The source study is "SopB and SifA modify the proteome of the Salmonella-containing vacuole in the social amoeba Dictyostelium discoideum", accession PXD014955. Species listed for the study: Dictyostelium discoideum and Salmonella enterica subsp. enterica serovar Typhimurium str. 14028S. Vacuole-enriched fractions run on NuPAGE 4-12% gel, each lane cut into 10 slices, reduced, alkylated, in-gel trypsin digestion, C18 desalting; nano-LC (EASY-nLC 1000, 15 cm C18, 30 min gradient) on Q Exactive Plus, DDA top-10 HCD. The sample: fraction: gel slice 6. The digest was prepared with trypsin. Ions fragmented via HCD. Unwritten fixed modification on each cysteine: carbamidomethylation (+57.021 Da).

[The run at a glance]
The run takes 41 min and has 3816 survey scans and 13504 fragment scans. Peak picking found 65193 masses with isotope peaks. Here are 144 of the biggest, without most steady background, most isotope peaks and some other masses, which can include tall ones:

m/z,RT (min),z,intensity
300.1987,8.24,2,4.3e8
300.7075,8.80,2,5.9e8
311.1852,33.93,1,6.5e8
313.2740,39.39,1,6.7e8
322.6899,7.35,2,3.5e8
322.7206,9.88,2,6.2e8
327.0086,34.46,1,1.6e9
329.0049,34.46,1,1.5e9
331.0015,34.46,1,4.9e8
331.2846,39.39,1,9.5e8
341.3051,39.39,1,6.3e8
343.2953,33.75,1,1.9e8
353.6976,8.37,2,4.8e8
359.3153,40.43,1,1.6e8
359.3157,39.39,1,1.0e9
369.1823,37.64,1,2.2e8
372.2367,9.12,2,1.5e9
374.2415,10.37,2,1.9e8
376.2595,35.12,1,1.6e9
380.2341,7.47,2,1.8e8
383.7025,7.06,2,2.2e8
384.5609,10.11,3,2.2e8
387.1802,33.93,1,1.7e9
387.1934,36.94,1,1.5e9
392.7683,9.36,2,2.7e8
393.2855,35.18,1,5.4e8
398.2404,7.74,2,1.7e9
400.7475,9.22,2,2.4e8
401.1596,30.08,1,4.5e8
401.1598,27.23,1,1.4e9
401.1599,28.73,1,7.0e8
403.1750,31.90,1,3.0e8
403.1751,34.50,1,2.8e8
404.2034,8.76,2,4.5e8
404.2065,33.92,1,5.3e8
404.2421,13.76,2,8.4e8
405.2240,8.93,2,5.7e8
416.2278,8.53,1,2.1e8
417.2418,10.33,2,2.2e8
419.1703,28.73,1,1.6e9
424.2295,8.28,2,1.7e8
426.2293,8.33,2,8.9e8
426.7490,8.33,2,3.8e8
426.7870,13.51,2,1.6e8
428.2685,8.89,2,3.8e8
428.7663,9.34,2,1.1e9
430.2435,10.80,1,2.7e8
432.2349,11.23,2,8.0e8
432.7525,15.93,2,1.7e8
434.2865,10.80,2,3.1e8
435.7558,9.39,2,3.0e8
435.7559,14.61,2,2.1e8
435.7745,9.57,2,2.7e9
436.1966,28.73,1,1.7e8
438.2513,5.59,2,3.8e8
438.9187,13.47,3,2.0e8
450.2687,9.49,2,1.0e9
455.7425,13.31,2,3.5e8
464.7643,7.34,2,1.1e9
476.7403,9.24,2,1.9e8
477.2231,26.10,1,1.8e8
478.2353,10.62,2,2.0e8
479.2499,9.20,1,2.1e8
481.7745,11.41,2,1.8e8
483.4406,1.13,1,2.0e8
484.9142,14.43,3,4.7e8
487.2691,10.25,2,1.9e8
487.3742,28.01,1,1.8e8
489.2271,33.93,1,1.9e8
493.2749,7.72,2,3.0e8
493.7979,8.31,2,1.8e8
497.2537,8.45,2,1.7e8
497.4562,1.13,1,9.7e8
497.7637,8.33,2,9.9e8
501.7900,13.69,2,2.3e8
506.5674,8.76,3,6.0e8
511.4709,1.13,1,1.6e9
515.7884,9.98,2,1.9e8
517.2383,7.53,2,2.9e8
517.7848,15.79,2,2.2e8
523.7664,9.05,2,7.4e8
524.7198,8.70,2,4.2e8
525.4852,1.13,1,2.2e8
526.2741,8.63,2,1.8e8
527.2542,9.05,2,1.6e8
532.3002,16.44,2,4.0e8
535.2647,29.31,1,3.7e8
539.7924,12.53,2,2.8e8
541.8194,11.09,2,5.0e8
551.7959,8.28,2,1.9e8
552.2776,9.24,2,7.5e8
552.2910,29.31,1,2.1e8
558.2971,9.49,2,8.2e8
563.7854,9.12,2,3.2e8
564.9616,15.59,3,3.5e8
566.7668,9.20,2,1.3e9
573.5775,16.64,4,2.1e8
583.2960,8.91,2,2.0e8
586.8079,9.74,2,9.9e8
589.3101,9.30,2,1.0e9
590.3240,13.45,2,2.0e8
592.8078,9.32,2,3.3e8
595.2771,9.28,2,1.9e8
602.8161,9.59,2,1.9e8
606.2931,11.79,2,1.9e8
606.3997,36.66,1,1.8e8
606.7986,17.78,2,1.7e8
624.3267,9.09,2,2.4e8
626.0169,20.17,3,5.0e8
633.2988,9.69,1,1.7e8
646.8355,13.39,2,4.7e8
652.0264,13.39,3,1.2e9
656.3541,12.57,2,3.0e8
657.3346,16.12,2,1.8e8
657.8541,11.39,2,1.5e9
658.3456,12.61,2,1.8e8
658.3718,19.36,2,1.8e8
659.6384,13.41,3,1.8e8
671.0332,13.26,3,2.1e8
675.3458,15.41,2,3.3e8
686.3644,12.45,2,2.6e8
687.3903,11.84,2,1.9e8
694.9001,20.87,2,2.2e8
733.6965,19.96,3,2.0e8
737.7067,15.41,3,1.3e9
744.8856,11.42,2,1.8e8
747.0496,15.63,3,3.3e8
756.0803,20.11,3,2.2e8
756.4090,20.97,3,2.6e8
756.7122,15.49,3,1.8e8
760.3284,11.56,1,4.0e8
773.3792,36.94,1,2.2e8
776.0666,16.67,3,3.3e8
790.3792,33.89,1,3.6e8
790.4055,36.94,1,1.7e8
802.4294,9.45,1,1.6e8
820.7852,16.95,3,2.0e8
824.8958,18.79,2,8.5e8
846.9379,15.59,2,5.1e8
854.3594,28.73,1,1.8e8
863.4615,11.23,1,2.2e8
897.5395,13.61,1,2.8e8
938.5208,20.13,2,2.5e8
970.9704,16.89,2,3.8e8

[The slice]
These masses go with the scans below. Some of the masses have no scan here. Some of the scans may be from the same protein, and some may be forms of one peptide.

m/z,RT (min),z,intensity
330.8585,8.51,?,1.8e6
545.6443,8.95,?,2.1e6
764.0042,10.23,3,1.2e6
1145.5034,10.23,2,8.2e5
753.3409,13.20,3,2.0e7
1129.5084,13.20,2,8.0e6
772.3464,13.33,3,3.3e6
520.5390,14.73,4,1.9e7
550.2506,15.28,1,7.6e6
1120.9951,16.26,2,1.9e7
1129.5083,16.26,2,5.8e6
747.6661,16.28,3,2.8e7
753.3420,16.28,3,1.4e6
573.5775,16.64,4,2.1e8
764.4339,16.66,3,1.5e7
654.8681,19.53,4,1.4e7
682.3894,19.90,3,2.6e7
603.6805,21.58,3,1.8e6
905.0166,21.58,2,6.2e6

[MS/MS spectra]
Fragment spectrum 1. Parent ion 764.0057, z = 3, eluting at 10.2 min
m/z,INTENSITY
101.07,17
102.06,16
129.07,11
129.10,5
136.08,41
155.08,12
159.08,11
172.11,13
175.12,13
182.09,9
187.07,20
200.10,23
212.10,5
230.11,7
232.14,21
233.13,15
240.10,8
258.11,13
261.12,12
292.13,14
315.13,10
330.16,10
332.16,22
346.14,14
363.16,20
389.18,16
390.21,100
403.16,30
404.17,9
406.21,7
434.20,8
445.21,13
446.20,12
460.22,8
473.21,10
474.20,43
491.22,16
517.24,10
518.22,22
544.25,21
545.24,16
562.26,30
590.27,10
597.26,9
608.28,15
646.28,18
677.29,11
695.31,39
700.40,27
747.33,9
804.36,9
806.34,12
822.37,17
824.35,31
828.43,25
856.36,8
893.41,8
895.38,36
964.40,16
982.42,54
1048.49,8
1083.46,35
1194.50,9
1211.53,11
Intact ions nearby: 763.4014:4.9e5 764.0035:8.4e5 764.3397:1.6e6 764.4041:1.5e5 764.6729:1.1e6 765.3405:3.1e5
Rank 1: QAYGAAPYAGEQTSAESW(+31.99)GTGR - fairly confident, 90%
Peaks accounted for:
y4+ 390.21
y9+ 982.42
b5-NH3+ 474.20
immonium Y 136.08
y6+ 695.31
y8+ 895.38
y10+ 1083.46
y7+ 824.35
b4-NH3+ 403.16
b6+ 562.26
b2+ 200.10
internal APY 332.16
internal PYAGE 518.22
b6-H2O+ 544.25
y2+ 232.14
b3+ 363.16
internal GE 187.07
internal PYAGEQ 646.28
a1+ 101.07
b8+ 822.37
b5+ 491.22
immonium E 102.06
internal PYAG 389.18
b6-NH3+ 545.24
y9-H2O+ 964.40
y5+ 608.28
internal PY-CO 233.13
internal AYG 292.13
b3-NH3+ 346.14
y1+ 175.12
a2+ 172.11
internal EQ 258.11
y7-H2O+ 806.34
internal PY 261.12
y6-H2O+ 677.29
internal SA 159.08
internal GA 129.07
y11+ 1211.53
b5-H2O+ 473.21
internal GEQ 315.13
y5-H2O+ 590.27
b8-H2O+ 804.36
y7-NH3++ 404.17
y11-H2O++ 597.26
b2-H2O+ 182.09
y11-NH3+ 1194.50
internal EQ-H2O 240.10
y16-NH3++ 856.36
b9+ 893.41
internal QT 230.11
internal QT-H2O 212.10

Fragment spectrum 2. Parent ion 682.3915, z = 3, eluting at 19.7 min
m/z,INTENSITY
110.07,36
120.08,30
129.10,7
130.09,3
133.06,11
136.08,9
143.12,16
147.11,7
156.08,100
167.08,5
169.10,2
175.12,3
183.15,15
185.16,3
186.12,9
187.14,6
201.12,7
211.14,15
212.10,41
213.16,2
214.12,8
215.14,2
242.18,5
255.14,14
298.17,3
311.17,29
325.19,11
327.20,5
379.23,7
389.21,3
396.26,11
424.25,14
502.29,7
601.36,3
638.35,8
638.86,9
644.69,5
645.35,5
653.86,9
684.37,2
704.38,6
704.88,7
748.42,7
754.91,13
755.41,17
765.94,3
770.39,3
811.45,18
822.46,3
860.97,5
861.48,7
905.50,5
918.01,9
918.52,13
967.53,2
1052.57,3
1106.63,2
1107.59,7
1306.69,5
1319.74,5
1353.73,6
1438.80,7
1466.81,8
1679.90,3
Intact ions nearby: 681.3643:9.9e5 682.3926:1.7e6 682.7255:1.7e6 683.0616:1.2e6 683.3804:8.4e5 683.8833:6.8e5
Rank 1: LPNVLTTPIRPDLVNFVH - fairly confident, 90%
Peaks accounted for:
y1+ 156.08
internal PN 212.10
immonium H 110.07
immonium F 120.08
internal PNV 311.17
y14++ 811.45
y13++ 13C 755.41
b2+ 211.14
a2+ 183.15
y2+ 255.14
b4+ 424.25
y16++ 13C 918.52
y13++ 754.91
b3+ 325.19
a4+ 396.26
internal NV-CO 186.12
y11++ 653.86
y16++ 918.01
internal NV 214.12
y12++ 13C 704.88
y12++ 704.38
internal LT-CO 187.14
y11-NH3++ 645.35
internal NVL 327.20
internal VL-CO 185.16
internal VL 213.16
internal LT 215.14

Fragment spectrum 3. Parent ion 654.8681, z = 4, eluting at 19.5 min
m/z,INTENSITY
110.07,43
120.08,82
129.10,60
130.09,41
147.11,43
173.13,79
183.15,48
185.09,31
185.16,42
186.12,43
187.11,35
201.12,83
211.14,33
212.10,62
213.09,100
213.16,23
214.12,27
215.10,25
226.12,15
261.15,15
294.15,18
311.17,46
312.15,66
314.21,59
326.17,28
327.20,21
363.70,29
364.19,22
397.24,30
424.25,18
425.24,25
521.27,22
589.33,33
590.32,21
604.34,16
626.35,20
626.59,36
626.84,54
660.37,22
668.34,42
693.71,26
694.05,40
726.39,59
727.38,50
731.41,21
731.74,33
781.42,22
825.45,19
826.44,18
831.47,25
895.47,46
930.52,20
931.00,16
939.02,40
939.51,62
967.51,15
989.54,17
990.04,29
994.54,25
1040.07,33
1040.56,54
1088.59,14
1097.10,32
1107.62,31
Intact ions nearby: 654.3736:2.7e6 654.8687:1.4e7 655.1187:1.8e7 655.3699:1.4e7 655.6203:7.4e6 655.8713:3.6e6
Rank 1: LPN(+0.98)VLTTPIRPDLVNFVHTNLNK - leaning, 80%; or LPNVLTTPIRPDLVN(+0.98)FVHTNLNK - doubtful, 10%
Peaks accounted for (top candidate):
immonium F 120.08
internal PN(+0.98)V 312.15
y16++ 13C 939.51
y1-H2O+ 129.10
y6+ 726.39
internal VLT 314.21
y22++++ 13C 626.84
y18++ 13C 1040.56
a2+ 183.15
immonium H 110.07
y1+ 147.11
y1-NH3+ 130.09
y16++ 939.02
y18+++ 13C 694.05
y22++++ 626.59
y18++ 1040.07
y19+++ 13C 731.74
b2+ 211.14
y5+ 589.33
a4+ 397.24
y6++ 363.70
y17++ 13C 990.04
b3+ 326.17
y18+++ 693.71
b4+ 425.24
internal LVN 327.20
y19+++ 731.41
y16+++ 626.35
y7+ 825.45
y17++ 989.54
y2+ 261.15

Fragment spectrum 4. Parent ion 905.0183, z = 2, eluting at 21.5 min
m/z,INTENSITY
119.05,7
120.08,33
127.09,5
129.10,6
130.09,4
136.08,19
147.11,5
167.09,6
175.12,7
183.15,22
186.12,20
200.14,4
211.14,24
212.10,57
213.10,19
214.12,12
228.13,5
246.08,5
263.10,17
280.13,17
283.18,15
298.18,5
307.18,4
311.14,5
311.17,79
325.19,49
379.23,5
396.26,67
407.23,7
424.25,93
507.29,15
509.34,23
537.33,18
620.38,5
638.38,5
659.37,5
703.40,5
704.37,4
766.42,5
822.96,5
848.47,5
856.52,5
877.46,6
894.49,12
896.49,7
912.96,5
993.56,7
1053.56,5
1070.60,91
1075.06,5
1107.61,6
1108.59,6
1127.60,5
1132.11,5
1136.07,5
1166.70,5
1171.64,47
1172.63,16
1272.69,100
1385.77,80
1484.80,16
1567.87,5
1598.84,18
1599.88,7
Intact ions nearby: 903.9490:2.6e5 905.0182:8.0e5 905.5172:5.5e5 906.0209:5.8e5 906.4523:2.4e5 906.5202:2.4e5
Against scan 2, this peptide measures about 236.13 Da lighter. Recurring here: that scan's b2+, b3+ and b4+.
Rank 1: LPNVLTTPIRPDLVNF - confident, 99%
Peaks accounted for:
y11+ 1272.69
b4+ 424.25
y9+ 1070.60
y12+ 1385.77
internal PNV 311.17
a4+ 396.26
internal PN 212.10
b3+ 325.19
y10+ 1171.64
immonium F 120.08
b2+ 211.14
a5+ 509.34
a2+ 183.15
internal NV-CO 186.12
b5+ 537.33
y2+ 280.13
y2-NH3+ 263.10
internal NV 214.12
b4-NH3+ 407.23
y15++ 848.47
b12++ 659.37
b6-H2O+ 620.38
b3-H2O+ 307.18

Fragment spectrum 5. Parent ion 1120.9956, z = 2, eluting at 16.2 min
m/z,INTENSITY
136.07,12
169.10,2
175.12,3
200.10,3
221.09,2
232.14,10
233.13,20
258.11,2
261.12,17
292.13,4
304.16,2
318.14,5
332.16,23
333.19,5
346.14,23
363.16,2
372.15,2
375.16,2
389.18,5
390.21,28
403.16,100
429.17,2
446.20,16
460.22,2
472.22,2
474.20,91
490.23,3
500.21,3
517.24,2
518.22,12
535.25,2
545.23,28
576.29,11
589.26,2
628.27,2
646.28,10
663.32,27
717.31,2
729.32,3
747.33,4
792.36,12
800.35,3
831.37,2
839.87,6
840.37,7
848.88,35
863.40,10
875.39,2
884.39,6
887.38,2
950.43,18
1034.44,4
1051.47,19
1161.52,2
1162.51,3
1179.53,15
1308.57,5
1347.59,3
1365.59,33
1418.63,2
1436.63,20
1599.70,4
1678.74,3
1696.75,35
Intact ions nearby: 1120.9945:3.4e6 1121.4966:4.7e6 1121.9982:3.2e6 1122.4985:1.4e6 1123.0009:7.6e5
Against scan 1, this peptide measures about 49.02 Da lighter. Recurring here: scan 1's y1+, y2+ and y4+.
Rank 1: (-17.03)-QAYGAAPYAGEQTSAESWGTGR - confident, 99%
Peaks accounted for:
b4+ 403.16
b5+ 474.20
y16+ 1696.75
y16++ 848.88
y13+ 1365.59
y4+ 390.21
b6+ 545.23
y6+ 663.32
b3+ 346.14
internal APY 332.16
internal PY-CO 233.13
y14+ 1436.63
y10+ 1051.47
y9+ 950.43
internal PY 261.12
a5+ 446.20
y11+ 1179.53
internal PYAGE 518.22
y7+ 792.36
immonium Y 136.07
y5+ 576.29
y8+ 863.40
y12-NH3++ 646.28
y2+ 232.14
y16-NH3++ 840.37
y16-H2O++ 839.87
y17++ 884.39
internal PYAG 389.18
a3+ 318.14
y12+ 1308.57
internal AYG 292.13
y15+ 1599.70
y10-NH3+ 1034.44
y1+ 175.12
y11-NH3+ 1162.51
internal GAA 200.10
y15++ 800.35
y13-H2O+ 1347.59
y16-H2O+ 1678.74
internal AP 169.10
a4+ 375.16
y14-H2O+ 1418.63
internal EQ 258.11
a6+ 517.24
y11-H2O+ 1161.52
internal YG 221.09
internal AYGA 363.16
y17-H2O++ 875.39

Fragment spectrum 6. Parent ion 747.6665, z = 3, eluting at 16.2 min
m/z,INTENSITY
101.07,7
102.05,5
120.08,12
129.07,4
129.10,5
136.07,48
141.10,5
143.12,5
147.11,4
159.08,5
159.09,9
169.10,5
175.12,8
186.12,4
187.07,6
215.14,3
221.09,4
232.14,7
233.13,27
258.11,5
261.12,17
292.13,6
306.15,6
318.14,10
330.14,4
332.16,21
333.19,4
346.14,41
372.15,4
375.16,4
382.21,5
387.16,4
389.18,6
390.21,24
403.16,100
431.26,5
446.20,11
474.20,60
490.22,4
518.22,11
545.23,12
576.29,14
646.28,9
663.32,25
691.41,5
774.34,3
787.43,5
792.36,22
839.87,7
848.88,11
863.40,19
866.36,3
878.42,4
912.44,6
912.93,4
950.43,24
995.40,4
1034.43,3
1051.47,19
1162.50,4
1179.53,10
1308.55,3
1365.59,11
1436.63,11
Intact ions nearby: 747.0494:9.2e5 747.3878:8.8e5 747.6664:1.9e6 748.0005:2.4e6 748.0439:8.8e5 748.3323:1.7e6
The same neutral mass as scan 5, in a different charge state and at about the same time. Recurring here: that scan's y7+, y8+, y9+, y10+, y11+, y13+, y14+ and y16++.
Rank 1: (-17.03)-QAYGAAPYAGEQTSAESWGTGR - confident, 99%
Peaks accounted for:
b4+ 403.16
b5+ 474.20
immonium Y 136.07
b3+ 346.14
internal PY-CO 233.13
y6+ 663.32
y9+ 950.43
y4+ 390.21
y7+ 792.36
y6++ 332.16
y10+ 1051.47
y8+ 863.40
internal PY 261.12
y5+ 576.29
b6+ 545.23
a5+ 446.20
y16++ 848.88
y13+ 1365.59
internal PYAGE 518.22
y14+ 1436.63
a3+ 318.14
y11+ 1179.53
immonium W 159.09
y12-NH3++ 646.28
y1+ 175.12
y2+ 232.14
immonium Q 101.07
y16-H2O++ 839.87
internal PYAG 389.18
internal GE 187.07
internal AYG 292.13
internal SA 159.08
internal AP-CO 141.10
immonium E 102.05
internal EQ 258.11
internal AP 169.10
a4+ 375.16
internal YG 221.09
y3+ 333.19
y11-NH3+ 1162.50
internal GA 129.07

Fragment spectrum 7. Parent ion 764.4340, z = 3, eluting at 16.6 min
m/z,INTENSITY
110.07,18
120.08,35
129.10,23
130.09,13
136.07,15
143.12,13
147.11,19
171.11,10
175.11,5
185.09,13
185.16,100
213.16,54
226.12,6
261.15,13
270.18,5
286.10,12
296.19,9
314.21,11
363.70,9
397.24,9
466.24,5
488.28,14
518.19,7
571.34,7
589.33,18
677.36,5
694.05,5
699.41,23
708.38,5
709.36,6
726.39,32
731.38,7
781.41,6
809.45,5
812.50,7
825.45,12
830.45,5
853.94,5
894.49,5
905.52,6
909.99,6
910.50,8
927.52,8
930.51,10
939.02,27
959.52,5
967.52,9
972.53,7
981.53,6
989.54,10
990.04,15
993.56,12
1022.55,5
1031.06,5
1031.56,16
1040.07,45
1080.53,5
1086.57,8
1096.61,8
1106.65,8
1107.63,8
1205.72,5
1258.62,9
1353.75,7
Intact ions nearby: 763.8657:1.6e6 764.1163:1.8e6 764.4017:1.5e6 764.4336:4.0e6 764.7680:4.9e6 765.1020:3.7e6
Rank 1: VLTTPIRPDLVNFVHTNLNK - confident, 99%
Peaks accounted for:
a2+ 185.16
b2+ 213.16
y18++ 1040.07
immonium F 120.08
y6+ 726.39
y16++ 939.02
y1-H2O+ 129.10
y1+ 147.11
immonium H 110.07
y5+ 589.33
y18-NH3++ 1031.56
y17++ 13C 990.04
y4+ 488.28
y1-NH3+ 130.09
y2+ 261.15
y7+ 825.45
b9+ 993.56
b3+ 314.21
y17++ 989.54
y16-NH3++ 930.51
y6++ 363.70
b3-H2O+ 296.19
b4-H2O+ 397.24
b10+ 1106.65
y9+ 1086.57
y19++ 1096.61
y8+ 972.53
y6-NH3+ 709.36
b11+ 1205.72
y6-H2O+ 708.38
y18-H2O++ 1031.06
b17++ 959.52
internal HTNL 466.24

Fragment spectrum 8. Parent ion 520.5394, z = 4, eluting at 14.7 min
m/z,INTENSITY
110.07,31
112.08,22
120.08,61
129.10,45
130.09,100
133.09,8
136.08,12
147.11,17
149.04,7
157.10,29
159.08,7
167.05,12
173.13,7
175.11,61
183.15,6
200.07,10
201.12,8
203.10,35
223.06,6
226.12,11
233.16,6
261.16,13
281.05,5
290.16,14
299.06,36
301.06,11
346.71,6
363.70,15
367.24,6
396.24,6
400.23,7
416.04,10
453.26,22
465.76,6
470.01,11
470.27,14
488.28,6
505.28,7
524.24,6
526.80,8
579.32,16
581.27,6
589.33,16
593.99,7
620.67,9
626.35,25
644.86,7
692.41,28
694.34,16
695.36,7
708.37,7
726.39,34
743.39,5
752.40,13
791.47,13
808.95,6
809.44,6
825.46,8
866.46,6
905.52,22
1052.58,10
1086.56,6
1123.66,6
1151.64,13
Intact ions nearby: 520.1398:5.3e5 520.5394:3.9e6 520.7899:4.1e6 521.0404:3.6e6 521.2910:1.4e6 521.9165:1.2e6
Compared with scan 7, the neutral mass is about 212.15 Da lighter. Recurring here: scan 7's y1+, y2+, y4+, y5+, y6+, y6++, y7+ and y9+.
Rank 1: TTPIRPDLVNFVHTNLNK - confident, 99%
Peaks accounted for:
y1-NH3+ 130.09
immonium F 120.08
a2+ 175.11
y1-H2O+ 129.10
b2+ 203.10
y6+ 726.39
immonium H 110.07
internal PIRPDL 692.41
y16+++ 626.35
y1+ 147.11
internal PIRPD 579.32
y5+ 589.33
y6++ 363.70
y16++++ 13C 470.27
y2+ 261.16
y16++++ 470.01
y7+ 825.46
y15+++ 593.99
y6-H2O+ 708.37
internal PIR 367.24
y4+ 488.28
y9+ 1086.56

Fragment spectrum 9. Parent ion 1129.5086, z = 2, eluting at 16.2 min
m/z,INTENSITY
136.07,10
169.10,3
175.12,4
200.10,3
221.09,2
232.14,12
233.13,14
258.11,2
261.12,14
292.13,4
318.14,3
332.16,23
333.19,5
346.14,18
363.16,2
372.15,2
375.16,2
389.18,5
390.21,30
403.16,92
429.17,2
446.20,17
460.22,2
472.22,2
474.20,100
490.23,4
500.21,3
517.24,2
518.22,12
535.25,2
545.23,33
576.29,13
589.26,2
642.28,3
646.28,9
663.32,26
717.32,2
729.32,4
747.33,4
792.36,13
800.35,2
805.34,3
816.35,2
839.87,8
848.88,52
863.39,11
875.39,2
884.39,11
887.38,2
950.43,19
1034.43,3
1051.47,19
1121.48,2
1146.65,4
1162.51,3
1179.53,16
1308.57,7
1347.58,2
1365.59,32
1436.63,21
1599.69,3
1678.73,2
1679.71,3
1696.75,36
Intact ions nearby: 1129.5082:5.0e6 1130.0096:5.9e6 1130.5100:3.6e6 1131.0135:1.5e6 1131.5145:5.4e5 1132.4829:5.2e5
Relative to scan 6, the neutral mass is about 17.02 Da heavier. The peaks in common include that scan's y6+, y7+, y8+, y10+, y11+, y13+, y14+ and y16++. Moved by the same mass: that scan's b3+ to 363.16.
Rank 1: QAYGAAPYAGEQTSAESWGTGR - confident, 99%
Peaks accounted for:
b5-NH3+ 474.20
b4-NH3+ 403.16
y16++ 848.88
y16+ 1696.75
b6-NH3+ 545.23
y13+ 1365.59
y4+ 390.21
y6+ 663.32
internal APY 332.16
y14+ 1436.63
y10+ 1051.47
b10+ 950.43
b3-NH3+ 346.14
y11+ 1179.53
internal PY-CO 233.13
internal PY 261.12
y7+ 792.36
y5+ 576.29
internal PYAGE 518.22
y2+ 232.14
y17++ 884.39
y8+ 863.39
immonium Y 136.07
internal PYAGEQ 646.28
y16-H2O++ 839.87
b13+ 1308.57
internal PYAG 389.18
internal AYG 292.13
y1+ 175.12
internal AP 169.10
y16-NH3+ 1679.71
y15+ 1599.69
y11-NH3+ 1162.51
b2+ 200.10
b7-NH3+ 642.28
b8-NH3+ 805.34
y13-H2O+ 1347.58
y16-H2O+ 1678.73
y15++ 800.35
b3+ 363.16
internal EQ 258.11
internal YG 221.09

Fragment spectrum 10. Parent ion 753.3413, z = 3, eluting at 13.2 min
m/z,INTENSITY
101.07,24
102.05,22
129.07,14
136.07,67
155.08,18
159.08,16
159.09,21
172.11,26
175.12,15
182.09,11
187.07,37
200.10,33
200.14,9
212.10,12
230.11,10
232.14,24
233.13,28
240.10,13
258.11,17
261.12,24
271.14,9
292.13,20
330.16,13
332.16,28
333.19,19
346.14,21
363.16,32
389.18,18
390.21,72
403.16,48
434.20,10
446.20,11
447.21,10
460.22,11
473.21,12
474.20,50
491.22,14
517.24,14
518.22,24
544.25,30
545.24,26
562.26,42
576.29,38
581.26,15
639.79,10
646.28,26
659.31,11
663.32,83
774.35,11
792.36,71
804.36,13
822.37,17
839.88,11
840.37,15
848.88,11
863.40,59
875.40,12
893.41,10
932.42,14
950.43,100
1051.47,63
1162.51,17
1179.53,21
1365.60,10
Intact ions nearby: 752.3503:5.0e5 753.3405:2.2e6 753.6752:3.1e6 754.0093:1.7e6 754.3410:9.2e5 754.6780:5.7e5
Same neutral mass as scan 9, at another charge, but 3 min earlier. The peaks in common include scan 9's y5+, y6+, y7+, y8+, y10+, y11+, y13+ and y16++.
Rank 1: QAYGAAPYAGEQTSAESWGTGR - confident, 99%
Peaks accounted for:
b10+ 950.43
y6+ 663.32
y4+ 390.21
y7+ 792.36
immonium Y 136.07
y10+ 1051.47
y8+ 863.40
b5-NH3+ 474.20
b4-NH3+ 403.16
b6+ 562.26
y5+ 576.29
internal GE 187.07
b2+ 200.10
b3+ 363.16
b6-H2O+ 544.25
y6++ 332.16
internal PY-CO 233.13
y12-NH3++ 646.28
a2+ 172.11
b6-NH3+ 545.24
y2+ 232.14
internal PYAGE 518.22
internal PY 261.12
a1+ 101.07
immonium E 102.05
b3-NH3+ 346.14
immonium W 159.09
y11+ 1179.53
internal AYG 292.13
y3+ 333.19
internal PYAG 389.18
b8+ 822.37
y11-NH3+ 1162.51
internal EQ 258.11
internal SA 159.08
y11-H2O++ 581.26
y16-H2O++ 13C 840.37
y1+ 175.12
y10-H2O++ 517.24
b10-H2O+ 932.42
internal GA 129.07
b5+ 491.22
b8-H2O+ 804.36
internal EQ-H2O 240.10
b9-H2O+ 875.40
b5-H2O+ 473.21
internal QT-H2O 212.10
y7-H2O+ 774.35
b7+ 659.31
y16-H2O++ 839.88
b2-H2O+ 182.09
y16++ 848.88
y13+ 1365.60
internal QT 230.11
b9+ 893.41

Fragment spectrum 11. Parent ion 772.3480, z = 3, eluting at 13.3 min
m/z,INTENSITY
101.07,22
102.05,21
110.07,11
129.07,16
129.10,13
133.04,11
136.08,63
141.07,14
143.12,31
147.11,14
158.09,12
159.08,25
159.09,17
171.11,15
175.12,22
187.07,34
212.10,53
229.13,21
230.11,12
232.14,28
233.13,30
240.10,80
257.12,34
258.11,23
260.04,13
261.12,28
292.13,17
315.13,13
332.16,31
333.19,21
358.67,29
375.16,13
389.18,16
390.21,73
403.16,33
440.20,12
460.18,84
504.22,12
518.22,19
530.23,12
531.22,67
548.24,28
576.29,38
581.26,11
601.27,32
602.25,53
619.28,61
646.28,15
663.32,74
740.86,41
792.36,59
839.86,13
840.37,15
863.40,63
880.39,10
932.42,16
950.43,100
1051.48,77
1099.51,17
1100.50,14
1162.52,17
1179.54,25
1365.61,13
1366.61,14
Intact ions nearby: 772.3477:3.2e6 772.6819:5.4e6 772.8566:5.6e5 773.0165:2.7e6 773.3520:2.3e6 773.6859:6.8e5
Rank 1: unidentified

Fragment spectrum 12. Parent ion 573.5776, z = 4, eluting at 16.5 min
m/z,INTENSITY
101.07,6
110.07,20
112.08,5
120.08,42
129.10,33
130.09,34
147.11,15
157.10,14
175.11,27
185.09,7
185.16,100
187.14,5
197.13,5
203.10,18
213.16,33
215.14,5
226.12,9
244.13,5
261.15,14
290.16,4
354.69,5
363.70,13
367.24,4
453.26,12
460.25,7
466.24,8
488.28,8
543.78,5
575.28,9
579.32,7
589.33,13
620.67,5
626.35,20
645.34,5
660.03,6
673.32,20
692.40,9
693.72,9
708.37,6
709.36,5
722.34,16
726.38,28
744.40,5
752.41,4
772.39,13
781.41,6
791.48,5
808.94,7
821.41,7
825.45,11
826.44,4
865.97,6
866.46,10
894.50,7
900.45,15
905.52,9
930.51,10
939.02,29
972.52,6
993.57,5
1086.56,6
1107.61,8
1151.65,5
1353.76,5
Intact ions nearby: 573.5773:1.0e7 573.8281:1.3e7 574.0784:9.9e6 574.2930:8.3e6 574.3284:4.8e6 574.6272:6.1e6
The same neutral mass as scan 7, at another charge and at about the same time. The peaks in common include that scan's y4+, y5+, y6+, y6++, y7+, y8+, y9+ and y16++.
Rank 1: VLTTPIRPDLVNFVHTNLNK - confident, 99%
Peaks accounted for:
a2+ 185.16
immonium F 120.08
y1-NH3+ 130.09
y1-H2O+ 129.10
b2+ 213.16
y16++ 939.02
y6+ 726.38
internal TT-CO 175.11
y16+++ 626.35
immonium H 110.07
internal TT 203.10
y1+ 147.11
y2+ 261.15
y5+ 589.33
y6++ 363.70
y7+ 825.45
y16-NH3++ 930.51
y18+++ 693.72
internal PIRPDL 692.40
internal HTNL 466.24
y4+ 488.28
internal VNFV 460.25
internal PIRPD 579.32
internal TT-H2O 185.09
y17+++ 660.03
y6-H2O+ 708.37
y9+ 1086.56
y8+ 972.52
y9++ 543.78
b9+ 993.57
internal LT-H2O 197.13
internal LT-CO 187.14
y2-NH3+ 244.13
internal LT 215.14
y6-H2O++ 354.69
y6-NH3+ 709.36
internal PIR 367.24

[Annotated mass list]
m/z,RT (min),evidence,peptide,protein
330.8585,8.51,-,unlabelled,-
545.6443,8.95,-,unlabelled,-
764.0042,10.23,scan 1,QAYGAAPYAGEQTSAESW(+31.99)GTGR,rpl4
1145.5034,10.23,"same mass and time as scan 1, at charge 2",QAYGAAPYAGEQTSAESW(+31.99)GTGR,rpl4
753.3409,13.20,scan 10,QAYGAAPYAGEQTSAESWGTGR,rpl4
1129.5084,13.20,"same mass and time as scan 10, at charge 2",QAYGAAPYAGEQTSAESWGTGR,rpl4
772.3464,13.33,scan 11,unlabelled,-
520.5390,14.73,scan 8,TTPIRPDLVNFVHTNLNK,rpl4
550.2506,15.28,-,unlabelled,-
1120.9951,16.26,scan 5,(-17.03)-QAYGAAPYAGEQTSAESWGTGR,rpl4
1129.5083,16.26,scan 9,QAYGAAPYAGEQTSAESWGTGR,rpl4
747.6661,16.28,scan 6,(-17.03)-QAYGAAPYAGEQTSAESWGTGR,rpl4
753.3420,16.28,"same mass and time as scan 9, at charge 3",QAYGAAPYAGEQTSAESWGTGR,rpl4
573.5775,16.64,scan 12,VLTTPIRPDLVNFVHTNLNK,rpl4
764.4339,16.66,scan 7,VLTTPIRPDLVNFVHTNLNK,rpl4
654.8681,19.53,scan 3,LPN(+0.98)VLTTPIRPDLVNFVHTNLNK (site uncertain),rpl4
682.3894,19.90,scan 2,LPNVLTTPIRPDLVNFVH,rpl4
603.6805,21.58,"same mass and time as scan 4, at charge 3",LPNVLTTPIRPDLVNF,rpl4
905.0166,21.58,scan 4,LPNVLTTPIRPDLVNF,rpl4

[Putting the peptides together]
- Scans 1, 2, 3, 4, 5, 6, 7, 8, 9, 10 and 12: 6 peptides of Large ribosomal subunit protein uL4 (rpl4, Q54Z69). These scans cover residues 22-44 and 48-69 of its 369 residues.